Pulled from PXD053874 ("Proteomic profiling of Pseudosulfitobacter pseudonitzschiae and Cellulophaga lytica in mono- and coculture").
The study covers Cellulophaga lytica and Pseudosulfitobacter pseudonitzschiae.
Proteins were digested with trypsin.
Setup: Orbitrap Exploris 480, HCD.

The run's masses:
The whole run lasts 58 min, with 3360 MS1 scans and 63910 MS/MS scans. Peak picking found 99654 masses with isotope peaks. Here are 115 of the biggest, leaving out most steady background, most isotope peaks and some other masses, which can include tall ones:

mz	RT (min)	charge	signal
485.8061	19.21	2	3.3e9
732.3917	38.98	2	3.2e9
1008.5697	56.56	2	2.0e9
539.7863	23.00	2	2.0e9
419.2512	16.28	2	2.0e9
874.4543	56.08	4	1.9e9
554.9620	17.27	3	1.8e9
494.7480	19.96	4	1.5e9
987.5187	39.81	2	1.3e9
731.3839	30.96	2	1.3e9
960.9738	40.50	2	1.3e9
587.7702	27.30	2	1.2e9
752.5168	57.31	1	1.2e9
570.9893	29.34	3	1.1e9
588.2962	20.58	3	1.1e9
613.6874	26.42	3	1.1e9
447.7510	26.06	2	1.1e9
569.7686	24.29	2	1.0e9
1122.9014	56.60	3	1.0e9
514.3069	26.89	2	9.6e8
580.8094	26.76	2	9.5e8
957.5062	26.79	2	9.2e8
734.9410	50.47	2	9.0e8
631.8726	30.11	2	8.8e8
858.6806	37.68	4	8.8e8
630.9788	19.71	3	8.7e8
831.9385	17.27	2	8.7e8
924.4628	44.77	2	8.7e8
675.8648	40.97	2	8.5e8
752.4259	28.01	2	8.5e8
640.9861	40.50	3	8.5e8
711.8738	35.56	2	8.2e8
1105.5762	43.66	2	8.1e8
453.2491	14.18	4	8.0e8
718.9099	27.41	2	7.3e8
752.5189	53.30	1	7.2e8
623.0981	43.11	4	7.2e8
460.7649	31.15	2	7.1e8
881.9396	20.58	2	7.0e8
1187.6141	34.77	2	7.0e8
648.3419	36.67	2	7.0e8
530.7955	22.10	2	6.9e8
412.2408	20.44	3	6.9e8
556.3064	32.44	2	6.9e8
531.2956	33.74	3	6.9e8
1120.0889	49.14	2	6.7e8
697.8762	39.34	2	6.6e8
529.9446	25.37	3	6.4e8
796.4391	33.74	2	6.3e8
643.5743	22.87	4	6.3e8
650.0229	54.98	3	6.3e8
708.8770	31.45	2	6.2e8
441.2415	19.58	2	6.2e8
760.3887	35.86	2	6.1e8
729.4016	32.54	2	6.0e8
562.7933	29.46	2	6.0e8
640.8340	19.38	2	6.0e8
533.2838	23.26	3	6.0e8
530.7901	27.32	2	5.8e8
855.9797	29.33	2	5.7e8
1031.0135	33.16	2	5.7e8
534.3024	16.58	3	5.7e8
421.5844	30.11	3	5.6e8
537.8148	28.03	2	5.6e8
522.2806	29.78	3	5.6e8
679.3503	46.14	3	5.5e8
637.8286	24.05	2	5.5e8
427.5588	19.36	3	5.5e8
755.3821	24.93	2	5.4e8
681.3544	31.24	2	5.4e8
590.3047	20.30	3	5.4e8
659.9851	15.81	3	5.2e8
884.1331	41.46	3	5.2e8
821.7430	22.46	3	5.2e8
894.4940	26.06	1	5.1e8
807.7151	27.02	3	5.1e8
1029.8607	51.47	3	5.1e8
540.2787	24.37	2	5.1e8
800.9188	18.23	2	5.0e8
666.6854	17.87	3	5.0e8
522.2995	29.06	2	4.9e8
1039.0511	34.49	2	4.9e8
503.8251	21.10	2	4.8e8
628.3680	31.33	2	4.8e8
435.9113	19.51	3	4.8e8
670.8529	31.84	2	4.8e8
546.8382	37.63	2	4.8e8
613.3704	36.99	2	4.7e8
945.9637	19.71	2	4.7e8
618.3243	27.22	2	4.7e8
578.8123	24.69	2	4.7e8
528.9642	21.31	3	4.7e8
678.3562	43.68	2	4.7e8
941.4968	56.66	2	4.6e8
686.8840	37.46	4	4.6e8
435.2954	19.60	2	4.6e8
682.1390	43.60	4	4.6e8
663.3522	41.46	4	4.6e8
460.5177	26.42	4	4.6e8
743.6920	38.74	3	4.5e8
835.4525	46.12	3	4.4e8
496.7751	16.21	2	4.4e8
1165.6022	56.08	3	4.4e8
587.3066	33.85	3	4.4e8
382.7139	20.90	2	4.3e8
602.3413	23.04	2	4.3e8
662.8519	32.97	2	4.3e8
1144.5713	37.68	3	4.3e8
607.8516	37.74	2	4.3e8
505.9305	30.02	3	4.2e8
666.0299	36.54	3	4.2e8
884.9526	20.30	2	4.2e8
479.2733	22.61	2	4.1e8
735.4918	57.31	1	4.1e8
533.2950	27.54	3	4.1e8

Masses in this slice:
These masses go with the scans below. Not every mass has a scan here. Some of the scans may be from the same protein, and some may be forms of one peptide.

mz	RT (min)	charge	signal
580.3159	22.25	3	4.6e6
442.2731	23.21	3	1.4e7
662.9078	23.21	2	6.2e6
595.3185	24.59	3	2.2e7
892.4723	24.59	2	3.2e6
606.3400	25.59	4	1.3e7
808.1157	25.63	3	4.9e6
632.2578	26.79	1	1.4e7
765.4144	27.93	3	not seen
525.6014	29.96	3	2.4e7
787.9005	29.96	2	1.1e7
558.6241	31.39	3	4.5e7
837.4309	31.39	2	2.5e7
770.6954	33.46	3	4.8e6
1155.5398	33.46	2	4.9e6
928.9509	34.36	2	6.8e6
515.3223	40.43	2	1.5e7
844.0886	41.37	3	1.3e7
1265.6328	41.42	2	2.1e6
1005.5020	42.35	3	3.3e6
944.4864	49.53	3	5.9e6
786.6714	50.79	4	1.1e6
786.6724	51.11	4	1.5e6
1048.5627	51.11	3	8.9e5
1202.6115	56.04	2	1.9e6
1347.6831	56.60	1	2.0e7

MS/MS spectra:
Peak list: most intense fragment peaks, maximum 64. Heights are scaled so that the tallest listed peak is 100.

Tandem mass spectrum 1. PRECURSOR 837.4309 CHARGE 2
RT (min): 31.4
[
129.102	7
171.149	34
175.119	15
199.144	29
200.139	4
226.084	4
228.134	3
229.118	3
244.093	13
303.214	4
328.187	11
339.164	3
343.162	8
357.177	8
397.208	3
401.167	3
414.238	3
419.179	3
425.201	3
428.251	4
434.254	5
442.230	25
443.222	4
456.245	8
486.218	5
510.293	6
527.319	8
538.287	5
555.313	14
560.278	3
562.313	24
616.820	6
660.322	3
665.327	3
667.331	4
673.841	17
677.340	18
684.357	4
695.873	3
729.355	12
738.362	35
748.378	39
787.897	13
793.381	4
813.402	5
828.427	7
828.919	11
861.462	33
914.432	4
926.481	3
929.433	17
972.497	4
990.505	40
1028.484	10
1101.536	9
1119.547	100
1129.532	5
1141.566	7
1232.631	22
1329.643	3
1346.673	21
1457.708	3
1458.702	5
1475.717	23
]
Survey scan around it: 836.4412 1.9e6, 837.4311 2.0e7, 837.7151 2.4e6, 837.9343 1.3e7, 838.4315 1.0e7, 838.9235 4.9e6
Assignments: 175.12 y1; 303.21 y2; 434.25 y3; 562.31 y4; 677.34 y5; 748.38 y6; 861.46 y7; 990.51 y8; 1119.55 y9; 560.28 y9 2+; 1232.63 y10; 616.82 y10 2+; 1346.67 y11; 673.84 y11 2+; 1475.72 y12; 738.36 y12 2+; 787.90 y13 2+; 199.14 b2; 328.19 b3; 442.23 b4; 555.31 b5; 684.36 b6; 813.40 b7; 926.48 b8; 972.50 y8-H2O; 1101.54 y9-H2O; 1329.64 y11-NH3; 665.33 y11-NH3 2+; 1457.71 y12-H2O; 1458.70 y12-NH3; 729.36 y12-H2O 2+; 425.20 b4-NH3; 538.29 b5-NH3; 667.33 b6-NH3; 171.15 a2; 414.24 a4; 527.32 a5; 828.43 precursor-H2O 2+; 828.92 precursor-NH3 2+; 200.14 internal-NI-CO; 226.08 internal-EN-H2O; 228.13 internal-NI; 229.12 internal-VE; 244.09 internal-EN; 339.16 internal-ENI-H2O; 343.16 internal-VEN; 357.18 internal-ENI; 456.25 internal-VENI; 486.22 internal-ENIE
Best candidate: VVENIEELADQMKR 99%
From: Pyruvate carboxylase (Celly_2420, F0RHH1)

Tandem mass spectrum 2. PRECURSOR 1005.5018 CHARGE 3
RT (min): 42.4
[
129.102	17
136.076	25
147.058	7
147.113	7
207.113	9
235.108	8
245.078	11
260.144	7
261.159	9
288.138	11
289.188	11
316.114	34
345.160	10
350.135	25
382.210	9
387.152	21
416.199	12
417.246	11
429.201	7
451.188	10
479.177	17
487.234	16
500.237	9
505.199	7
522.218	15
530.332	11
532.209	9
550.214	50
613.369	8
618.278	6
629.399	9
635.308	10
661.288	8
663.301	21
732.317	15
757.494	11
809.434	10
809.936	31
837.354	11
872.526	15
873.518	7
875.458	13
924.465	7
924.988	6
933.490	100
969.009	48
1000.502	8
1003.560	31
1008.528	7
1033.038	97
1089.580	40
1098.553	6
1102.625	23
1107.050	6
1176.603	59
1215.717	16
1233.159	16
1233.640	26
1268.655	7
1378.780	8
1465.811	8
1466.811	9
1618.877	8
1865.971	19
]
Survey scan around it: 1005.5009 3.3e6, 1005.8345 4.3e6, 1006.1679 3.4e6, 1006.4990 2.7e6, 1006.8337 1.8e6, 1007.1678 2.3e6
Assignments: 147.11 y1; 289.19 y3; 417.25 y4; 530.33 y5; 629.40 y6; 757.49 y7; 872.53 y8; 1003.56 y9; 1102.63 y10; 1215.72 y11; 1378.78 y12; 1465.81 y13; 1865.97 y17; 933.49 y17 2+; 969.01 y18 2+; 1033.04 y20 2+; 1089.58 y21 2+; 1176.60 y22 2+; 1268.66 y24 2+; 235.11 b2; 350.14 b3; 479.18 b4; 550.21 b5; 663.30 b6; 837.35 b7; 129.10 y1-H2O; 532.21 b5-H2O; 207.11 a2; 522.22 a5; 635.31 a6; 245.08 internal-DE; 260.14 internal-IC[+71.0371]-CO; 288.14 internal-IC[+71.0371]; 316.11 internal-ADE; 345.16 internal-C[+71.0371]LG; 387.15 internal-ADEA; 416.20 internal-C[+71.0371]LGA; 429.20 internal-DEAI; 136.08 immonium Y; 1466.81 y13 isotope
Best candidate: YADEAIC[+71.0371]LGAAPSSESYLVMDKVIQAAK 90%
From: Pyruvate carboxylase (Celly_2420, F0RHH1)

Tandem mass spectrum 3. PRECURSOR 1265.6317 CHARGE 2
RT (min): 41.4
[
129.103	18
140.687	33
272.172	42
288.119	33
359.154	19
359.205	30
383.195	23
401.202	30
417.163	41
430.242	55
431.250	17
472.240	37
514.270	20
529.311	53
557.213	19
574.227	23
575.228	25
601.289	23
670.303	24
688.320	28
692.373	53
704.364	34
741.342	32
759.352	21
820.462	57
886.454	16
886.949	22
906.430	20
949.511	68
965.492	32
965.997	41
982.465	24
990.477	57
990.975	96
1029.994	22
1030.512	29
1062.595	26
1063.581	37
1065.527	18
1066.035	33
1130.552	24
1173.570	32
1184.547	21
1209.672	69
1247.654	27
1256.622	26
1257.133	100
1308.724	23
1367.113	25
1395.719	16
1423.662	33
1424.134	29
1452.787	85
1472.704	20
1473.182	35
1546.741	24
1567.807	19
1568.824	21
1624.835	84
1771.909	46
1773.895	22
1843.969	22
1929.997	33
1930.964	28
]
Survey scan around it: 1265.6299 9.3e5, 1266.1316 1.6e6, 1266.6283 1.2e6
Assignments: 272.17 y2; 359.21 y3; 430.24 y4; 529.31 y5; 692.37 y6; 820.46 y7; 949.51 y8; 1062.60 y9; 1209.67 y10; 1308.72 y11; 1452.79 y13; 1567.81 y14; 1624.84 y15; 1771.91 y16; 886.45 y16 2+; 1930.00 y18; 965.49 y18 2+; 1065.53 y20 2+; 1173.57 y22 2+; 401.20 b4; 472.24 b5; 601.29 b6; 688.32 b7; 759.35 b8; 906.43 b9; 383.20 b4-H2O; 670.30 b7-H2O; 741.34 b8-H2O; 1256.62 precursor-H2O 2+; 1257.13 precursor-NH3 2+; 288.12 internal-SEA; 359.15 internal-AESA; 417.16 internal-SEAE; 886.95 y16 2+ isotope; 966.00 y18 2+ isotope; 1066.04 y20 2+ isotope
Best candidate: AISEAESAFGDGSVFIEKYVASPR 99%
From: Pyruvate carboxylase (Celly_2420, F0RHH1)

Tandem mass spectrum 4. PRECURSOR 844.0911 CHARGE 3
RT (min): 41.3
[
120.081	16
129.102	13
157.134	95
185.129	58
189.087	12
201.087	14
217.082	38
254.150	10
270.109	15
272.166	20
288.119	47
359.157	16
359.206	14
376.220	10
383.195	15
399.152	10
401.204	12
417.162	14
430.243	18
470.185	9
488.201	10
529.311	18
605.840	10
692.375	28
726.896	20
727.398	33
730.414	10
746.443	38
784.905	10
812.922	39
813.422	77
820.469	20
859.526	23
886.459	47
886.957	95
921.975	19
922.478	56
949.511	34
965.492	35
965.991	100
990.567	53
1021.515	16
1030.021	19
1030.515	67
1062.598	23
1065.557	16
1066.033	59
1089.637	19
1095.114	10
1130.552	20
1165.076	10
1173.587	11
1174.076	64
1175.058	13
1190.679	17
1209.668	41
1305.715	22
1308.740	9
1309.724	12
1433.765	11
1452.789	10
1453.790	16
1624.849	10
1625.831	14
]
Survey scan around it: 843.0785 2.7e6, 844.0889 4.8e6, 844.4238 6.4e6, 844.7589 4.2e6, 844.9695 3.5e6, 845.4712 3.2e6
Same neutral mass as scan 3, at another charge and at about the same time. The peaks in common include that scan's y8, y9, y10, y11, y13, y15, y16 2+ and y18 2+.
Assignments: 359.21 y3; 430.24 y4; 529.31 y5; 692.38 y6; 820.47 y7; 949.51 y8; 1062.60 y9; 1209.67 y10; 1308.74 y11; 1452.79 y13; 726.90 y13 2+; 1624.85 y15; 812.92 y15 2+; 886.46 y16 2+; 921.98 y17 2+; 965.49 y18 2+; 1030.02 y19 2+; 185.13 b2; 272.17 b3; 401.20 b4; 254.15 b3-H2O; 383.20 b4-H2O; 157.13 a2; 270.11 internal-SEA-H2O; 288.12 internal-SEA; 359.16 internal-AESA; 417.16 internal-SEAE; 120.08 immonium F; 727.40 y13 2+ isotope; 886.96 y16 2+ isotope; 1453.79 y13 isotope
Best candidate: AISEAESAFGDGSVFIEKYVASPR 99%
From: Pyruvate carboxylase (Celly_2420, F0RHH1)

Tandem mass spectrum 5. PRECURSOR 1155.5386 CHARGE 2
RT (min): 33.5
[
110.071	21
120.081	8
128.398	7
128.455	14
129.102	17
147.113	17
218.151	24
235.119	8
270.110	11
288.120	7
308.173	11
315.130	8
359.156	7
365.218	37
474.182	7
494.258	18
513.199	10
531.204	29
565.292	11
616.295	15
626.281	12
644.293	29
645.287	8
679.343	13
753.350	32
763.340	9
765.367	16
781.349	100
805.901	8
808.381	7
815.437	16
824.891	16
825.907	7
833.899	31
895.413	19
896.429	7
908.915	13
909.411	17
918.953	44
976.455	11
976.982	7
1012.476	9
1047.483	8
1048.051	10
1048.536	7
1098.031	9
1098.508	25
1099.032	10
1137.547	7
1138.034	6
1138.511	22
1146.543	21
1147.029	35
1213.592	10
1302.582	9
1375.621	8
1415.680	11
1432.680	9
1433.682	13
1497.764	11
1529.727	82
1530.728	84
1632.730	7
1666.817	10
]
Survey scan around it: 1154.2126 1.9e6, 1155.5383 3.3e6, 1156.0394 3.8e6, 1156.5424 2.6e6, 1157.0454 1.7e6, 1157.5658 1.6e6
Assignments: 147.11 y1; 218.15 y2; 365.22 y3; 494.26 y4; 565.29 y5; 679.34 y6; 808.38 y7; 895.41 y8; 1432.68 y13; 1529.73 y14; 765.37 y14 2+; 1666.82 y15; 833.90 y15 2+; 918.95 y17 2+; 976.46 y18 2+; 1047.48 y20 2+; 1098.03 y21 2+; 288.12 b3; 359.16 b4; 474.18 b5; 531.20 b6; 644.29 b7; 781.35 b8; 1302.58 b13; 1415.68 b14; 908.92 b18 2+; 129.10 y1-H2O; 1137.55 y10-H2O; 824.89 y15-H2O 2+; 270.11 b3-H2O; 513.20 b6-H2O; 626.28 b7-H2O; 763.34 b8-H2O; 616.30 a7; 753.35 a8; 1146.54 precursor-H2O 2+; 1147.03 precursor-NH3 2+; 235.12 internal-HP; 308.17 internal-GIH; 315.13 internal-ENA; 110.07 immonium H; 120.08 immonium F; 909.41 b18 2+ isotope; 1433.68 y13 isotope; 1530.73 y14 isotope
Best candidate: DTAADGIHPGYGFLSENAEFAK 99%
From: Pyruvate carboxylase (Celly_2420, F0RHH1)

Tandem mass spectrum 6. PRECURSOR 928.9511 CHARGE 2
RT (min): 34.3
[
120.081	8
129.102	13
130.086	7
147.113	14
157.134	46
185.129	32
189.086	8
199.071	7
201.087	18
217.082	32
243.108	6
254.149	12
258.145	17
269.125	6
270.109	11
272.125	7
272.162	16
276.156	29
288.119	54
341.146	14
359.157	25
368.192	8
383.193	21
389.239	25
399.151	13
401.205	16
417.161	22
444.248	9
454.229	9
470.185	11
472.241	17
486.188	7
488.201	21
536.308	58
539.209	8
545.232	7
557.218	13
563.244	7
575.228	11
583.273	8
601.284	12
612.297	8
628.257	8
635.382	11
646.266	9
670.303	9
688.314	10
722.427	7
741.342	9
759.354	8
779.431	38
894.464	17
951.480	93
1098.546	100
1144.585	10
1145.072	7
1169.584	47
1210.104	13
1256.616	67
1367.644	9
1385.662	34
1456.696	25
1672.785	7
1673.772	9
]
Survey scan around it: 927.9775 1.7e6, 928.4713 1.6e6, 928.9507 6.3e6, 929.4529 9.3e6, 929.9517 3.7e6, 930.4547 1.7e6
Compared with scan 3, the neutral mass is about 673.36 Da lighter. Shared peaks include that scan's b4, b5, b6, b7 and b8. Moved by the same mass: scan 3's y8 to 276.16 (y2 here), y9 to 389.24 (y3 here), y10 to 536.31 (y4 here), y13 to 779.43 (y7 here), y14 to 894.46 (y8 here).
Assignments: 147.11 y1; 276.16 y2; 389.24 y3; 536.31 y4; 635.38 y5; 779.43 y7; 894.46 y8; 951.48 y9; 1098.55 y10; 1169.58 y11; 1256.62 y12; 1385.66 y13; 1456.70 y14; 1672.79 y16; 185.13 b2; 272.16 b3; 401.21 b4; 472.24 b5; 601.28 b6; 688.31 b7; 759.35 b8; 129.10 y1-H2O; 130.09 y1-NH3; 258.15 y2-H2O; 1367.64 y13-H2O; 254.15 b3-H2O; 383.19 b4-H2O; 454.23 b5-H2O; 583.27 b6-H2O; 670.30 b7-H2O; 741.34 b8-H2O; 157.13 a2; 444.25 a5; 189.09 internal-SE-CO; 199.07 internal-SE-H2O; 201.09 internal-EA; 217.08 internal-SE; 270.11 internal-SEA-H2O; 288.12 internal-SEA; 359.16 internal-AESA; 417.16 internal-SEAE; 120.08 immonium F
Best candidate: AISEAESAFGDGSVFIEK 99%
From: Pyruvate carboxylase (Celly_2420, F0RHH1)

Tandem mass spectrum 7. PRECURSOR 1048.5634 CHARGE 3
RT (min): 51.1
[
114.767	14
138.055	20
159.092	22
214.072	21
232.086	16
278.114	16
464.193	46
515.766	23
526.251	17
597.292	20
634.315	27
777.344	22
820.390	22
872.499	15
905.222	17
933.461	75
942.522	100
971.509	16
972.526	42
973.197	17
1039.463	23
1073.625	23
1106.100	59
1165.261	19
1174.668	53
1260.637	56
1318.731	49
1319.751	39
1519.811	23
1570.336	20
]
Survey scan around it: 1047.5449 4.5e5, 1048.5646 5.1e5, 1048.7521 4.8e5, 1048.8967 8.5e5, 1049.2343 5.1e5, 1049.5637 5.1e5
Assignments: 1073.63 y10; 1174.67 y11; 942.52 y18 2+; 1106.10 y21 2+; 820.39 b7; 933.46 b8; 515.77 b9 2+; 1260.64 b11; 526.25 b5-NH3; 278.11 internal-YN; 597.29 internal-PGIEEA
Best candidate: EAVKDYNIPMVPGIEEAITDVDLATKIAK 60%
From: Pyruvate carboxylase (Celly_2420, F0RHH1), if the peptide is right

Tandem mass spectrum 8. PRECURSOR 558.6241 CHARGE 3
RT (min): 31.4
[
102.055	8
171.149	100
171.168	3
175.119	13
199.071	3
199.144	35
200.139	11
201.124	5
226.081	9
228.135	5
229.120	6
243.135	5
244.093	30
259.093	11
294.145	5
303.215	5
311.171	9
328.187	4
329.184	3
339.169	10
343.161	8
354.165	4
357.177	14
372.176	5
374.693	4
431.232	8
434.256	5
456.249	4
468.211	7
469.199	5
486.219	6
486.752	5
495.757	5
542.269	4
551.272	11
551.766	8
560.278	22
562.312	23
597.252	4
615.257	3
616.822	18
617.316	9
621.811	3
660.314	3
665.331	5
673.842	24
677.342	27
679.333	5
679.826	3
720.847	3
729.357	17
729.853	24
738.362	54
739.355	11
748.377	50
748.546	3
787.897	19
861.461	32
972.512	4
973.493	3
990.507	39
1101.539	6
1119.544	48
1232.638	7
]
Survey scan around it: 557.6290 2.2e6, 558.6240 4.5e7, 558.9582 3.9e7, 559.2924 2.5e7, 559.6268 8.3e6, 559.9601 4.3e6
The same neutral mass as scan 1, at another charge and at about the same time. Shared peaks include that scan's y8, y9, y9 2+, y10, y10 2+, y11 2+, y12 2+ and y13 2+.
Assignments: 175.12 y1; 303.22 y2; 434.26 y3; 562.31 y4; 677.34 y5; 748.38 y6; 374.69 y6 2+; 861.46 y7; 431.23 y7 2+; 990.51 y8; 495.76 y8 2+; 1119.54 y9; 560.28 y9 2+; 1232.64 y10; 616.82 y10 2+; 673.84 y11 2+; 738.36 y12 2+; 787.90 y13 2+; 199.14 b2; 328.19 b3; 660.31 y5-NH3; 486.75 y8-H2O 2+; 1101.54 y9-H2O; 551.27 y9-H2O 2+; 551.77 y9-NH3 2+; 665.33 y11-NH3 2+; 729.36 y12-H2O 2+; 729.85 y12-NH3 2+; 171.15 a2; 200.14 internal-NI-CO; 201.12 internal-VE-CO; 226.08 internal-EN-H2O; 228.14 internal-NI; 229.12 internal-VE; 243.14 internal-IE; 244.09 internal-EN; 259.09 internal-EE; 339.17 internal-ENI-H2O; 343.16 internal-VEN; 354.17 internal-IEE-H2O; 357.18 internal-ENI; 372.18 internal-IEE; 456.25 internal-VENI; 486.22 internal-ENIE; 102.06 immonium E
Best candidate: VVENIEELADQMKR 99%
From: Pyruvate carboxylase (Celly_2420, F0RHH1)

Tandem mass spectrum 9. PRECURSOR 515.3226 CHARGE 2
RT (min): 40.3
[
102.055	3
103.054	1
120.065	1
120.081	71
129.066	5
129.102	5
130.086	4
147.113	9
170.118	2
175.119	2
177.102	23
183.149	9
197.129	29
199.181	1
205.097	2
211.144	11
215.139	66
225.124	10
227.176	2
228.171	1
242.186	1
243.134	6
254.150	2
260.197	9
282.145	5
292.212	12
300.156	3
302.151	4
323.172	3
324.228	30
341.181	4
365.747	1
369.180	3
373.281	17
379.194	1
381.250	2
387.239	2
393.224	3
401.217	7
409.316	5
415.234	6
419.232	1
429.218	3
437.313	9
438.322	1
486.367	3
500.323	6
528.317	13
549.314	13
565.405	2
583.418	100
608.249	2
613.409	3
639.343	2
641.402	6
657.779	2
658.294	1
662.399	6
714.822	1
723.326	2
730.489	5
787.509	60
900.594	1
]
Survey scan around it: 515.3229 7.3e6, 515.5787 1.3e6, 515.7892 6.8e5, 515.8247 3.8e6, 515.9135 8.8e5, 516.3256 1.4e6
Assignments: 147.11 y1; 260.20 y2; 373.28 y3; 486.37 y4; 583.42 y5; 292.21 y5 2+; 730.49 y6; 365.75 y6 2+; 787.51 y7; 900.59 y8; 243.13 b2; 300.16 b3; 129.10 y1-H2O; 130.09 y1-NH3; 242.19 y2-H2O; 225.12 b2-H2O; 282.15 b3-H2O; 429.22 b4-H2O; 102.06 a1; 215.14 a2; 177.10 internal-GF-CO; 183.15 internal-PI-CO; 199.18 internal-IL-CO; 205.10 internal-GF; 211.14 internal-PI; 227.18 internal-IL; 302.15 internal-GFP; 324.23 internal-PIL; 415.23 internal-IGFP; 437.31 internal-PILI; 120.08 immonium F
Best candidate: EIGFPILIK 99%
From: Pyruvate carboxylase (Celly_2420, F0RHH1)

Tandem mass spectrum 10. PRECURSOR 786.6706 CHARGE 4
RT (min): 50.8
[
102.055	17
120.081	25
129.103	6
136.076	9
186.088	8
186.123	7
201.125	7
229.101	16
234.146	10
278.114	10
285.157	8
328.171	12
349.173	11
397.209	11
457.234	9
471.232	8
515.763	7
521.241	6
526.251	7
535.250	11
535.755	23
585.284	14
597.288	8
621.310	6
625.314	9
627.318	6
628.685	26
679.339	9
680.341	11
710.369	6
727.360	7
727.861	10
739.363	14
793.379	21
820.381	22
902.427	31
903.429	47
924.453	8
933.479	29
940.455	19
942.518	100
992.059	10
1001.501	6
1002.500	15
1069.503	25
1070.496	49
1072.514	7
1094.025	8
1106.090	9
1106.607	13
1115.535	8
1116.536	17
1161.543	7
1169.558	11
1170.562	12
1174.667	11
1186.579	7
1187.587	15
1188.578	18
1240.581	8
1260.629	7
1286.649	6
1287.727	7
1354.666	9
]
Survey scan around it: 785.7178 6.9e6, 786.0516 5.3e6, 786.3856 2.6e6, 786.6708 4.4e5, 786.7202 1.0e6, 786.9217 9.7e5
Assignments: 1174.67 y11; 1287.73 y12; 942.52 y18 2+; 628.69 y18 3+; 992.06 y19 2+; 1106.09 y21 2+; 820.38 b7; 933.48 b8; 515.76 b9 2+; 1161.54 b10; 1260.63 b11; 679.34 b12 2+; 129.10 y1-H2O; 201.13 y2-NH3; 526.25 b5-NH3; 102.06 a1; 328.17 internal-PMV; 397.21 internal-PGIE; 597.29 internal-PGIEEA; 136.08 immonium Y
Best candidate: EAVKDYNIPMVPGIEEAITDVDLATKIAK 90%
From: Pyruvate carboxylase (Celly_2420, F0RHH1)
Likely co-fragmented peptide: DIAHELNFEVANVYNYIDSK, charge 3, m/z 785.38; its peaks: 234.15 y2; 349.17 y3; 625.31 y5; 739.36 y6; 793.38 b7; 902.43 y7; 940.46 b8; 1115.54 y9; 1186.58 y10

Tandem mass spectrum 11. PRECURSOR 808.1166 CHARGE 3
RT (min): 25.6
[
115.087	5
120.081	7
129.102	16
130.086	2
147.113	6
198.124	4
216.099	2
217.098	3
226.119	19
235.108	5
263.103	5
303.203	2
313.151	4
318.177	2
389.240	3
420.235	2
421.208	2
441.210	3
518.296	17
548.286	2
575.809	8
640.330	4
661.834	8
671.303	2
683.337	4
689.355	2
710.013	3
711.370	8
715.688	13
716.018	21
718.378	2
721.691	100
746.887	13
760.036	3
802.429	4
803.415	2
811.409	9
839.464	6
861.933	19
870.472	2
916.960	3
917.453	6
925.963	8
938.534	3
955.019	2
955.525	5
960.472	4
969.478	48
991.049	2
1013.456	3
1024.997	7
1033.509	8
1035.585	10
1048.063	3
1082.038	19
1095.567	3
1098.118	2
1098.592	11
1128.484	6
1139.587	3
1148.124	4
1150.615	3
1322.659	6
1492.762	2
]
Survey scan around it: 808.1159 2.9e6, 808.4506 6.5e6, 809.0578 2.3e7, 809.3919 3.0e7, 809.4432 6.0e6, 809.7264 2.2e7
Assignments: 147.11 y1; 318.18 y3; 548.29 y5; 1095.57 y10; 955.02 y18 2+; 129.10 y1-H2O; 130.09 y1-NH3; 120.08 immonium F
Best candidate: KVTNAGITFIGPKPHAIEVMGNK 60%
From: Pyruvate carboxylase (Celly_2420, F0RHH1), if the peptide is right
Likely co-fragmented peptide: FDPQSQTEGLGDDPVKASSYGVK, charge 3, m/z 809.06; its peaks: 263.10 b2; 303.20 y3; 640.33 y6; 711.37 y7; 839.46 y8; 938.53 y9; 1035.59 y10; 1150.62 y11; 1322.66 y13; 1492.76 y15

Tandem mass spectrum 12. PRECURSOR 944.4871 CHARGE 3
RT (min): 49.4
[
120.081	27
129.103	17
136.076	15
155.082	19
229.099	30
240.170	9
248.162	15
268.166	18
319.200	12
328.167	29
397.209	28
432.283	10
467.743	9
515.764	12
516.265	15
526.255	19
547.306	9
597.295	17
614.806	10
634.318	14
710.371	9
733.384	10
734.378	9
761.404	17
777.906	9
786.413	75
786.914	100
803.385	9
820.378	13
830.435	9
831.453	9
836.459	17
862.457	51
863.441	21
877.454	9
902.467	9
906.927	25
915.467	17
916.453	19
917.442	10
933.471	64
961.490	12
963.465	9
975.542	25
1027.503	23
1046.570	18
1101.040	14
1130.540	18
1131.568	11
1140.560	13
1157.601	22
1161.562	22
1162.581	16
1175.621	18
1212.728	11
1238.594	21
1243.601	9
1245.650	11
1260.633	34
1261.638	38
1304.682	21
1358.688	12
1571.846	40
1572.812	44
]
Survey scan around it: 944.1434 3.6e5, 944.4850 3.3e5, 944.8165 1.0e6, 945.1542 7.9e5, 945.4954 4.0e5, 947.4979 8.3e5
Compared with scan 10, the neutral mass is about 312.21 Da lighter. Recurring here: that scan's b7, b8, b9 2+, b10 and b11. Shifted by that mass, divided by the ion's charge: scan 10's y11 to 862.46 (y8 here), y18 2+ to 786.41 (y15 2+ here).
Assignments: 248.16 y2; 319.20 y3; 432.28 y4; 547.31 y5; 761.40 y7; 862.46 y8; 975.54 y9; 1046.57 y10; 1175.62 y11; 1304.68 y12; 1571.85 y15; 786.41 y15 2+; 820.38 b7; 933.47 b8; 515.76 b9 2+; 1161.56 b10; 1260.63 b11; 129.10 y1-H2O; 1157.60 y11-H2O; 777.91 y15-NH3 2+; 526.26 b5-NH3; 915.47 b8-H2O; 916.45 b8-NH3; 1243.60 b11-NH3; 1027.50 b19-NH3 2+; 155.08 internal-PG; 229.10 internal-PM; 268.17 internal-PGI; 328.17 internal-PMV; 397.21 internal-PGIE; 136.08 immonium Y; 516.27 b9 2+ isotope; 786.91 y15 2+ isotope; 1261.64 b11 isotope
Best candidate: EAVKDYNIPMVPGIEEAITDVDLATK 99%
From: Pyruvate carboxylase (Celly_2420, F0RHH1)

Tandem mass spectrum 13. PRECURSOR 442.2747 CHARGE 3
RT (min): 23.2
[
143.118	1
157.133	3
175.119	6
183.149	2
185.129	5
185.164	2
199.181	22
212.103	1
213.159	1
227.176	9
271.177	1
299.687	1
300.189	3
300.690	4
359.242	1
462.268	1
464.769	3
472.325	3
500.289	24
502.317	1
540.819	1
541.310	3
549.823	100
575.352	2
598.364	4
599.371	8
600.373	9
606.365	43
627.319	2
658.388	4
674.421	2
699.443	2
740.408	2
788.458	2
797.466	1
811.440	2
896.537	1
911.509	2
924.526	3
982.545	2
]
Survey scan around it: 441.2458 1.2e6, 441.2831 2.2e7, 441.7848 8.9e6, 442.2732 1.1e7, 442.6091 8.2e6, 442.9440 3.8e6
Assignments: 175.12 y1; 359.24 y3; 472.33 y4; 658.39 y6; 464.77 y8 2+; 500.29 y9 2+; 549.82 y10 2+; 606.37 y11 2+; 227.18 b2; 271.18 y2-NH3; 797.47 y7-NH3; 911.51 y8-NH3; 982.55 y9-NH3; 540.82 y10-H2O 2+; 541.31 y10-NH3 2+; 199.18 a2; 157.13 internal-IA-CO; 185.13 internal-IA; 185.16 internal-LV-CO; 213.16 internal-LV
Best candidate: ILVANRGEIALR 99%
From: Pyruvate carboxylase (Celly_2420, F0RHH1)

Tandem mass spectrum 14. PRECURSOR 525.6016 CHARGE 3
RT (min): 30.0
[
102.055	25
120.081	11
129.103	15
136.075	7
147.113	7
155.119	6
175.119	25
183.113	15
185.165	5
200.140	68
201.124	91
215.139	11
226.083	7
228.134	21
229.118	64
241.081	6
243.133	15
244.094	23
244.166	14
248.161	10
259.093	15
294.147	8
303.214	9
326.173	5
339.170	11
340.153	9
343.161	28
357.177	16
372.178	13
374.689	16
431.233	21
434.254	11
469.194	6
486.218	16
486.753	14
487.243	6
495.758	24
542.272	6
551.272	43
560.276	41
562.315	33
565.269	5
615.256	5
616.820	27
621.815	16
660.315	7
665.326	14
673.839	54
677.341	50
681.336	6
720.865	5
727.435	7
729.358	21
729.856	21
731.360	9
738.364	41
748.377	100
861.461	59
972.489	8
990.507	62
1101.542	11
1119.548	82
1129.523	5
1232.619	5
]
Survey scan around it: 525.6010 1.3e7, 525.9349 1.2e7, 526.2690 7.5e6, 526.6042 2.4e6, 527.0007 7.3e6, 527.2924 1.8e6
Relative to scan 1, this peptide measures about 99.06 Da lighter. The peaks in common include scan 1's y7, y8, y9, y9 2+, y10, y10 2+, y11 2+ and y12 2+. Moved by the same mass: that scan's b3 to 229.12 (b2 here), b4 to 343.16 (b3 here).
Assignments: 175.12 y1; 303.21 y2; 434.25 y3; 562.32 y4; 677.34 y5; 339.17 y5 2+; 748.38 y6; 374.69 y6 2+; 861.46 y7; 431.23 y7 2+; 990.51 y8; 495.76 y8 2+; 1119.55 y9; 560.28 y9 2+; 1232.62 y10; 616.82 y10 2+; 673.84 y11 2+; 738.36 y12 2+; 229.12 b2; 343.16 b3; 660.32 y5-NH3; 731.36 y6-NH3; 972.49 y8-H2O; 486.75 y8-H2O 2+; 487.24 y8-NH3 2+; 1101.54 y9-H2O; 551.27 y9-H2O 2+; 665.33 y11-NH3 2+; 729.36 y12-H2O 2+; 729.86 y12-NH3 2+; 201.12 a2; 200.14 internal-NI-CO; 215.14 internal-IE-CO; 226.08 internal-EN-H2O; 228.13 internal-NI; 241.08 internal-EE-H2O; 243.13 internal-IE; 244.09 internal-EN; 259.09 internal-EE; 357.18 internal-ENI; 372.18 internal-IEE; 486.22 internal-ENIE; 102.06 immonium E
Best candidate: VENIEELADQMKR 99%
From: Pyruvate carboxylase (Celly_2420, F0RHH1)

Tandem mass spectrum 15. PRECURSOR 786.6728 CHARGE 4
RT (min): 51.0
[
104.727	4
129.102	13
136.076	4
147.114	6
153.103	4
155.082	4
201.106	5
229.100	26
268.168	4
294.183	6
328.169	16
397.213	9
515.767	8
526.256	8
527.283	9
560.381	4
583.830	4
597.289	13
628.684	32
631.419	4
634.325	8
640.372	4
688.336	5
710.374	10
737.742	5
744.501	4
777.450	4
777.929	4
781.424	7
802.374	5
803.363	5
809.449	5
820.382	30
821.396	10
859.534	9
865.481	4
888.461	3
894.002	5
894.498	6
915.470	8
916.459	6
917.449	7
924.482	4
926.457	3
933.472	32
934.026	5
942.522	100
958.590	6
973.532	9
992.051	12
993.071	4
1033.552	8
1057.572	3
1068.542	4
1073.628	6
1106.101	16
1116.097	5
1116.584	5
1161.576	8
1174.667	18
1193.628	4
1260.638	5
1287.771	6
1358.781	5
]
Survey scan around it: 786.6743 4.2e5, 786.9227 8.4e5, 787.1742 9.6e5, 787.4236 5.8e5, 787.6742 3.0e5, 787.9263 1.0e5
Same precursor as scan 10 and at about the same time. Recurring here: scan 10's b8, b9 2+, b11, y11, y18 2+, y18 3+, y19 2+ and y21 2+.
Assignments: 147.11 y1; 560.38 y5; 631.42 y6; 744.50 y7; 859.53 y8; 958.59 y9; 1073.63 y10; 1174.67 y11; 1287.77 y12; 1358.78 y13; 865.48 y16 2+; 894.00 y17 2+; 942.52 y18 2+; 628.68 y18 3+; 992.05 y19 2+; 1057.57 y20 2+; 1106.10 y21 2+; 737.74 y21 3+; 820.38 b7; 933.47 b8; 515.77 b9 2+; 1161.58 b10; 1260.64 b11; 129.10 y1-H2O; 526.26 b5-NH3; 688.34 b6-H2O; 802.37 b7-H2O; 803.36 b7-NH3; 915.47 b8-H2O; 916.46 b8-NH3; 155.08 internal-PG; 201.11 internal-PM-CO; 229.10 internal-PM; 268.17 internal-PGI; 328.17 internal-PMV; 397.21 internal-PGIE; 597.29 internal-PGIEEA; 136.08 immonium Y; 894.50 y17 2+ isotope
Best candidate: EAVKDYNIPMVPGIEEAITDVDLATKIAK 99%
From: Pyruvate carboxylase (Celly_2420, F0RHH1)

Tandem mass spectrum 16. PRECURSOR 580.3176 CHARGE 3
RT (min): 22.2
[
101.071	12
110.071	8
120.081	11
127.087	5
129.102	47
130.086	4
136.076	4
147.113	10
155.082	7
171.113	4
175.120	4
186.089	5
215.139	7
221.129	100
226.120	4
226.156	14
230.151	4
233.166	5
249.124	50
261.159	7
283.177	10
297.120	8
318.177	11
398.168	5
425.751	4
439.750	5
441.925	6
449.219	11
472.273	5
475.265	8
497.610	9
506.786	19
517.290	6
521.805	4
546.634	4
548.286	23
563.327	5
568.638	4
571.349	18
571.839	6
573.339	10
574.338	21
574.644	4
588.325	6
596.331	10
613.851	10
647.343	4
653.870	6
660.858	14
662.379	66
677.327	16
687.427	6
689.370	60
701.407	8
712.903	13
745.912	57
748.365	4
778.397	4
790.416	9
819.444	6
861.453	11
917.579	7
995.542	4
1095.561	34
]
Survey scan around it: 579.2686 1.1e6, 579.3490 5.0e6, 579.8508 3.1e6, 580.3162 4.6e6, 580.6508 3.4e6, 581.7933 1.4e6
Assignments: 147.11 y1; 261.16 y2; 318.18 y3; 449.22 y4; 548.29 y5; 677.33 y6; 790.42 y7; 861.45 y8; 1095.56 y10; 660.86 y12 2+; 689.37 y13 2+; 745.91 y14 2+; 497.61 y14 3+; 819.44 y15 2+; 546.63 y15 3+; 249.12 b2; 439.75 b8 2+; 475.27 b9 2+; 596.33 b11 2+; 129.10 y1-H2O; 130.09 y1-NH3; 221.13 a2; 574.64 precursor-NH3 3+; 127.09 internal-GP-CO; 155.08 internal-GP; 171.11 internal-IG; 226.16 internal-PK; 283.18 internal-GPK; 110.07 immonium H; 120.08 immonium F
Best candidate: TFIGPKPHAIEVMGNK 99%
From: Pyruvate carboxylase (Celly_2420, F0RHH1)

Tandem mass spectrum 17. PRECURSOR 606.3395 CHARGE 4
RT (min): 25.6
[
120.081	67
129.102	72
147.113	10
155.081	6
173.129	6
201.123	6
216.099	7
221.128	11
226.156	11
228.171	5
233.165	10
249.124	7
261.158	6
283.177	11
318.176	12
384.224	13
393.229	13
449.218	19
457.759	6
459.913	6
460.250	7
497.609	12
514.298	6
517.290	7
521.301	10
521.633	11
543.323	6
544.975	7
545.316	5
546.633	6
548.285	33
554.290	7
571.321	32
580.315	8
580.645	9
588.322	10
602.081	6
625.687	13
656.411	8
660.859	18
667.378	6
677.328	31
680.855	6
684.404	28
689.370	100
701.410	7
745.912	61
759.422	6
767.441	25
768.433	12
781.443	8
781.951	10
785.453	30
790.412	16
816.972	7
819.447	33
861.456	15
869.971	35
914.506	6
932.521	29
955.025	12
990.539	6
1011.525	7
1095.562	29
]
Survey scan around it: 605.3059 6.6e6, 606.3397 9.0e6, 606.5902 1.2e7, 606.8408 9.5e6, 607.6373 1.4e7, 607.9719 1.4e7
Relative to scan 16, this peptide measures about 683.40 Da heavier. Recurring here: scan 16's y8, y10, y12 2+, y13 2+, y14 2+, y14 3+, y15 2+ and y15 3+. Shifted by that mass, divided by the ion's charge: scan 16's b2 to 932.52 (b9 here), b8 2+ to 781.44 (b15 2+ here), b9 2+ to 816.97 (b16 2+ here).
Assignments: 147.11 y1; 261.16 y2; 318.18 y3; 449.22 y4; 548.29 y5; 677.33 y6; 790.41 y7; 861.46 y8; 1095.56 y10; 660.86 y12 2+; 689.37 y13 2+; 459.91 y13 3+; 745.91 y14 2+; 497.61 y14 3+; 819.45 y15 2+; 546.63 y15 3+; 869.97 y16 2+; 580.32 y16 3+; 955.03 y18 2+; 990.54 y19 2+; 228.17 b2; 514.30 b5; 571.32 b6; 684.40 b7; 785.45 b8; 393.23 b8 2+; 932.52 b9; 781.44 b15 2+; 521.30 b15 3+; 816.97 b16 2+; 544.98 b16 3+; 625.69 b18 3+; 759.42 b22 3+; 129.10 y1-H2O; 680.86 y13-NH3 2+; 554.29 b6-NH3; 667.38 b7-NH3; 767.44 b8-H2O; 768.43 b8-NH3; 384.22 b8-H2O 2+; 914.51 b9-H2O; 457.76 b9-H2O 2+; 543.32 a6; 656.41 a7; 602.08 precursor-NH3 4+; 155.08 internal-GP; 173.13 internal-VT-CO; 201.12 internal-VT; 216.10 internal-TN; 221.13 internal-TF-CO; 226.16 internal-PK; 249.12 internal-TF; 283.18 internal-GPK; 120.08 immonium F; 460.25 y13 3+ isotope; 521.63 b15 3+ isotope; 580.65 y16 3+ isotope; 781.95 b15 2+ isotope
Best candidate: KVTNAGITFIGPKPHAIEVMGNK 99%
From: Pyruvate carboxylase (Celly_2420, F0RHH1)

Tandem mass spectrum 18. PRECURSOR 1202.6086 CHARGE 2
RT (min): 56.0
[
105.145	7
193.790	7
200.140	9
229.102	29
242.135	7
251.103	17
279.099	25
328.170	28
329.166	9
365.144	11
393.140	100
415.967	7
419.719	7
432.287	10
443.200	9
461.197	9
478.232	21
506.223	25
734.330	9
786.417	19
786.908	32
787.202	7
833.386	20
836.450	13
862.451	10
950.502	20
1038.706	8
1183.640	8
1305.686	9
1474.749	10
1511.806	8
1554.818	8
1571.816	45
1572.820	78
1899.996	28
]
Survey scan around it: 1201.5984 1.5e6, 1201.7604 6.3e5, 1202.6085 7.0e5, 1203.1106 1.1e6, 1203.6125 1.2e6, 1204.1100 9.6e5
Relative to scan 12, this peptide measures about 427.24 Da lighter. Shared peaks include that scan's y4, y8, y15 and y15 2+. Shifted by that mass: scan 12's b7 to 393.14 (b3 here), b8 to 506.22 (b4 here), b10 to 734.33 (b6 here), b11 to 833.39 (b7 here).
Assignments: 432.29 y4; 862.45 y8; 1474.75 y14; 1571.82 y15; 786.42 y15 2+; 279.10 b2; 393.14 b3; 506.22 b4; 734.33 b6; 833.39 b7; 1554.82 y15-NH3; 251.10 a2; 365.14 a3; 478.23 a4; 229.10 internal-PM; 328.17 internal-PMV; 1572.82 y15 isotope
Best candidate: DYNIPMVPGIEEAITDVDLATK 90%
From: Pyruvate carboxylase (Celly_2420, F0RHH1)

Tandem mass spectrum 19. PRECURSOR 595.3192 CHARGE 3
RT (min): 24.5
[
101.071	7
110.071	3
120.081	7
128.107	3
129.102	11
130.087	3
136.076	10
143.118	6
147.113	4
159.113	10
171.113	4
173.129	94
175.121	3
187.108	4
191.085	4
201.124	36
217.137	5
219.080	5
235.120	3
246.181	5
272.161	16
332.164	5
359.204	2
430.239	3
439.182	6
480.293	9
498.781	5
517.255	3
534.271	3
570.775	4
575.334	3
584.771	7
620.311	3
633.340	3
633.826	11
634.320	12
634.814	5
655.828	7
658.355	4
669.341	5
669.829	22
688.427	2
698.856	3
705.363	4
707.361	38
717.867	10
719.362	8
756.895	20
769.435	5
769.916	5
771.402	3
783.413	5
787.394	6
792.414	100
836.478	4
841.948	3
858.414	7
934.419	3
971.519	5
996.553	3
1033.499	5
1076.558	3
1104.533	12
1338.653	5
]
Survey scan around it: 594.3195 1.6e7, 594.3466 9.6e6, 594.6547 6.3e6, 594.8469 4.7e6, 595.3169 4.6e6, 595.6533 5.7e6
Assignments: 147.11 y1; 246.18 y2; 480.29 y4; 836.48 y7; 633.83 y11 2+; 707.36 y12 2+; 756.90 y13 2+; 792.41 y14 2+; 841.95 y15 2+; 201.12 b2; 272.16 b3; 129.10 y1-H2O; 130.09 y1-NH3; 783.41 y14-H2O 2+; 173.13 a2; 143.12 internal-VA-CO; 171.11 internal-VA; 235.12 internal-PH; 110.07 immonium H; 120.08 immonium F
Best candidate: TVAVFSEVDREAPHVK 99%
From: Pyruvate carboxylase (Celly_2420, F0RHH1)
Likely co-fragmented peptide: SMLAEDIAPSR, charge 2, m/z 595.30; its peaks: 175.12 y1; 219.08 b2; 332.16 b3; 359.20 y3; 430.24 y4; 658.36 y6; 787.39 y7; 971.52 y9

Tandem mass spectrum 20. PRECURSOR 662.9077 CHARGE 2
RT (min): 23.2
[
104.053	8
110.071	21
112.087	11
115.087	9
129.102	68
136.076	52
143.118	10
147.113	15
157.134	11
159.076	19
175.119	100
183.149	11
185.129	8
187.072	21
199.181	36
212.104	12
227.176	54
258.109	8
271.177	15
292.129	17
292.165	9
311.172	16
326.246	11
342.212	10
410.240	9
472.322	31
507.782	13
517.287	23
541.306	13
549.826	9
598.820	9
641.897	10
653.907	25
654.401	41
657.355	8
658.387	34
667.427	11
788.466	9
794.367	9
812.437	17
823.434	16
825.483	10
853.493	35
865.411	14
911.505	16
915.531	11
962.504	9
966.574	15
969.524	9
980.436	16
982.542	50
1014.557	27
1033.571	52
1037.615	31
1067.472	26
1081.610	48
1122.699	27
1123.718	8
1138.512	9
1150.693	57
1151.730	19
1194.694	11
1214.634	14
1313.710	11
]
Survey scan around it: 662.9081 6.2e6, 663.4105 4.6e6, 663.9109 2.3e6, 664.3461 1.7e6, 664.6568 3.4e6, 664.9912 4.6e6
The same neutral mass as scan 13, in a different charge state and at about the same time. Shared peaks include scan 13's b2, y1, y4, y6 and y10 2+.
Assignments: 175.12 y1; 472.32 y4; 658.39 y6; 549.83 y10 2+; 227.18 b2; 326.25 b3; 667.43 b6; 853.49 b8; 966.57 b9; 1037.62 b10; 1150.69 b11; 271.18 y2-NH3; 342.21 y3-NH3; 911.51 y8-NH3; 982.54 y9-NH3; 1081.61 y10-NH3; 541.31 y10-NH3 2+; 1194.69 y11-NH3; 199.18 a2; 1122.70 a11; 653.91 precursor-H2O 2+; 654.40 precursor-NH3 2+; 157.13 internal-IA-CO; 159.08 internal-GE-CO; 185.13 internal-IA; 187.07 internal-GE; 112.09 immonium R-NH3
Best candidate: ILVANRGEIALR 99%
From: Pyruvate carboxylase (Celly_2420, F0RHH1)

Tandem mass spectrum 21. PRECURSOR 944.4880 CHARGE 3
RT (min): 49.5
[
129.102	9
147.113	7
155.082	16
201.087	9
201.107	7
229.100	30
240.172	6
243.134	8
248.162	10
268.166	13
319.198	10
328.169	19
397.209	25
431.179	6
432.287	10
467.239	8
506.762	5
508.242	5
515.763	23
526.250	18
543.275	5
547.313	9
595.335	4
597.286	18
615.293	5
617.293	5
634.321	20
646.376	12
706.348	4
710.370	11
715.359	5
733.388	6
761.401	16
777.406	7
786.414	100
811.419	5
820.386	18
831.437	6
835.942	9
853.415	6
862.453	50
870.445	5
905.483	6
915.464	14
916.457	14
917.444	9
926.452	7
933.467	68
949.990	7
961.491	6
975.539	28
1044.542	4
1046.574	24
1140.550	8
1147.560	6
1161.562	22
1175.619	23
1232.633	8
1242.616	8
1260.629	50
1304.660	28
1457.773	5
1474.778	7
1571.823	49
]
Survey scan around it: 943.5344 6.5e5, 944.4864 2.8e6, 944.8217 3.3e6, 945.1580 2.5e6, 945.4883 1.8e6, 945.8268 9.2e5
The same precursor as scan 12 and at about the same time. Shared peaks include that scan's y7, y8, y9, y10, y11, y12, y15 and y15 2+.
Assignments: 147.11 y1; 248.16 y2; 319.20 y3; 432.29 y4; 547.31 y5; 646.38 y6; 761.40 y7; 862.45 y8; 975.54 y9; 1046.57 y10; 1175.62 y11; 1304.66 y12; 1474.78 y14; 1571.82 y15; 786.41 y15 2+; 835.94 y16 2+; 949.99 y18 2+; 201.09 b2; 543.28 b5; 706.35 b6; 820.39 b7; 933.47 b8; 467.24 b8 2+; 515.76 b9 2+; 1161.56 b10; 1260.63 b11; 129.10 y1-H2O; 777.41 y15-H2O 2+; 526.25 b5-NH3; 915.46 b8-H2O; 506.76 b9-H2O 2+; 1242.62 b11-H2O; 1232.63 a11; 155.08 internal-PG; 201.11 internal-PM-CO; 229.10 internal-PM; 243.13 internal-IE; 268.17 internal-PGI; 328.17 internal-PMV; 397.21 internal-PGIE; 431.18 internal-TDVD; 597.29 internal-PGIEEA
Best candidate: EAVKDYNIPMVPGIEEAITDVDLATK 99%
From: Pyruvate carboxylase (Celly_2420, F0RHH1)

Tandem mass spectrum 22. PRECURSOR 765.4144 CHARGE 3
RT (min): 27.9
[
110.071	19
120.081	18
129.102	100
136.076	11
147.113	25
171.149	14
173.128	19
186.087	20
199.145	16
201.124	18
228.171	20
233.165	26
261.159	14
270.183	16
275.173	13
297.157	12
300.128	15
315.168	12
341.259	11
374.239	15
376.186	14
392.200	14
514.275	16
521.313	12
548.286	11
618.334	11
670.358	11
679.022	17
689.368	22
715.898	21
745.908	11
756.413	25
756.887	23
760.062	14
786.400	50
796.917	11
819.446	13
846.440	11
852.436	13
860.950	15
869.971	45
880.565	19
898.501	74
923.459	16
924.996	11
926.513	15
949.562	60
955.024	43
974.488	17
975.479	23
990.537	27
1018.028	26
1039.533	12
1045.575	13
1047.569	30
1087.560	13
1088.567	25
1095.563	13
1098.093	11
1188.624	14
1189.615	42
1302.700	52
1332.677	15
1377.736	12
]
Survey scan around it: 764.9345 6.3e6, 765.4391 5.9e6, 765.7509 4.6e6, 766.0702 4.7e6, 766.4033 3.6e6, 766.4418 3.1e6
Relative to scan 17, this peptide measures about 128.11 Da lighter. The peaks in common include that scan's y5, y10, y13 2+, y14 2+, y15 2+, y16 2+, y18 2+ and y19 2+.
Assignments: 147.11 y1; 261.16 y2; 548.29 y5; 1095.56 y10; 1377.74 y13; 689.37 y13 2+; 745.91 y14 2+; 819.45 y15 2+; 869.97 y16 2+; 926.51 y17 2+; 955.02 y18 2+; 990.54 y19 2+; 1047.57 y20 2+; 1098.09 y21 2+; 201.12 b2; 315.17 b3; 129.10 y1-H2O; 1302.70 y12-H2O; 297.16 b3-H2O; 173.13 a2; 110.07 immonium H; 120.08 immonium F
Best candidate: VTNAGITFIGPKPHAIEVMGNK 99%
From: Pyruvate carboxylase (Celly_2420, F0RHH1)

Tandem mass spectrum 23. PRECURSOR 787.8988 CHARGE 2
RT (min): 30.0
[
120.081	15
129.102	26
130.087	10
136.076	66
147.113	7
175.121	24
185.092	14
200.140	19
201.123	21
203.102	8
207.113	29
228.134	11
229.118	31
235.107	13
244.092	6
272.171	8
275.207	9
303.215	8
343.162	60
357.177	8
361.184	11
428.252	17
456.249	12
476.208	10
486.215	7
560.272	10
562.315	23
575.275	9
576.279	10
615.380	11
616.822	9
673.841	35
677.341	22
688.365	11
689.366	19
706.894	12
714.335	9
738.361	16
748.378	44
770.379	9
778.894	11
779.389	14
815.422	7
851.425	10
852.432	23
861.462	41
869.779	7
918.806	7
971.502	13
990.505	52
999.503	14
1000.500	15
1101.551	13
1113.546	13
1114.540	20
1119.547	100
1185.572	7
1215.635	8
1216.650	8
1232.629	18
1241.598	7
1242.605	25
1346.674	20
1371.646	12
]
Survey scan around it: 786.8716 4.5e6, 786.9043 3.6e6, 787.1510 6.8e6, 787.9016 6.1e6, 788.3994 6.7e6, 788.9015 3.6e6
The same neutral mass as scan 14, in a different charge state and at about the same time. Shared peaks include scan 14's y7, y8, y9, y9 2+, y10, y10 2+, y11 2+ and y12 2+.
Assignments: 175.12 y1; 303.22 y2; 562.32 y4; 677.34 y5; 748.38 y6; 861.46 y7; 990.51 y8; 1119.55 y9; 560.27 y9 2+; 1232.63 y10; 616.82 y10 2+; 1346.67 y11; 673.84 y11 2+; 738.36 y12 2+; 229.12 b2; 343.16 b3; 456.25 b4; 714.34 b6; 201.12 a2; 428.25 a4; 778.89 precursor-H2O 2+; 779.39 precursor-NH3 2+; 200.14 internal-NI-CO; 228.13 internal-NI; 244.09 internal-EN; 357.18 internal-ENI
Best candidate: VENIEELADQMKR 99%
From: Pyruvate carboxylase (Celly_2420, F0RHH1)

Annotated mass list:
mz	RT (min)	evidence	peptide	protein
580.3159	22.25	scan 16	TFIGPKPHAIEVMGNK	Pyruvate carboxylase (F0RHH1)
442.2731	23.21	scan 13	ILVANRGEIALR	Pyruvate carboxylase (F0RHH1)
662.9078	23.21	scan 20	ILVANRGEIALR	Pyruvate carboxylase (F0RHH1)
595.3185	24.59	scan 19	TVAVFSEVDREAPHVK	Pyruvate carboxylase (F0RHH1)
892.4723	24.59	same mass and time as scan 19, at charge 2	TVAVFSEVDREAPHVK	Pyruvate carboxylase (F0RHH1)
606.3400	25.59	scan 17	KVTNAGITFIGPKPHAIEVMGNK	Pyruvate carboxylase (F0RHH1)
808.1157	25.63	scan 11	KVTNAGITFIGPKPHAIEVMGNK (uncertain)	Pyruvate carboxylase (F0RHH1), if the peptide is right
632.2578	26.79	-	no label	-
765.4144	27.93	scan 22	VTNAGITFIGPKPHAIEVMGNK	Pyruvate carboxylase (F0RHH1)
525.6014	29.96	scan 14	VENIEELADQMKR	Pyruvate carboxylase (F0RHH1)
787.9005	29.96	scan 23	VENIEELADQMKR	Pyruvate carboxylase (F0RHH1)
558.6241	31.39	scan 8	VVENIEELADQMKR	Pyruvate carboxylase (F0RHH1)
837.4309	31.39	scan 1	VVENIEELADQMKR	Pyruvate carboxylase (F0RHH1)
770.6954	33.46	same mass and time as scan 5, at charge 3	DTAADGIHPGYGFLSENAEFAK	Pyruvate carboxylase (F0RHH1)
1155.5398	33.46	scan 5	DTAADGIHPGYGFLSENAEFAK	Pyruvate carboxylase (F0RHH1)
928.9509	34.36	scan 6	AISEAESAFGDGSVFIEK	Pyruvate carboxylase (F0RHH1)
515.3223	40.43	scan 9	EIGFPILIK	Pyruvate carboxylase (F0RHH1)
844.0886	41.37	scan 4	AISEAESAFGDGSVFIEKYVASPR	Pyruvate carboxylase (F0RHH1)
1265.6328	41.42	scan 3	AISEAESAFGDGSVFIEKYVASPR	Pyruvate carboxylase (F0RHH1)
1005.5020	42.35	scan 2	YADEAIC[+71.0371]LGAAPSSESYLVMDKVIQAAK	Pyruvate carboxylase (F0RHH1)
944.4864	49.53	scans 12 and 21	EAVKDYNIPMVPGIEEAITDVDLATK	Pyruvate carboxylase (F0RHH1)
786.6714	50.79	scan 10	EAVKDYNIPMVPGIEEAITDVDLATKIAK	Pyruvate carboxylase (F0RHH1)
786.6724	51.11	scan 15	EAVKDYNIPMVPGIEEAITDVDLATKIAK	Pyruvate carboxylase (F0RHH1)
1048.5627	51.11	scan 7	EAVKDYNIPMVPGIEEAITDVDLATKIAK (uncertain)	Pyruvate carboxylase (F0RHH1), if the peptide is right
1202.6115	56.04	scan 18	DYNIPMVPGIEEAITDVDLATK	Pyruvate carboxylase (F0RHH1)
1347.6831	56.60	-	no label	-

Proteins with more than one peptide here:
- Scans 1, 2, 3, 4, 5, 6, 8, 9, 10, 12, 13, 14, 15, 16, 17, 18, 19, 20, 21, 22 and 23: 15 peptides of Pyruvate carboxylase (Celly_2420, F0RHH1). These scans cover residues 4-15, 27-115, 120-157 and 169-206 of its 492 residues. Scans 7 and 11 may belong here too.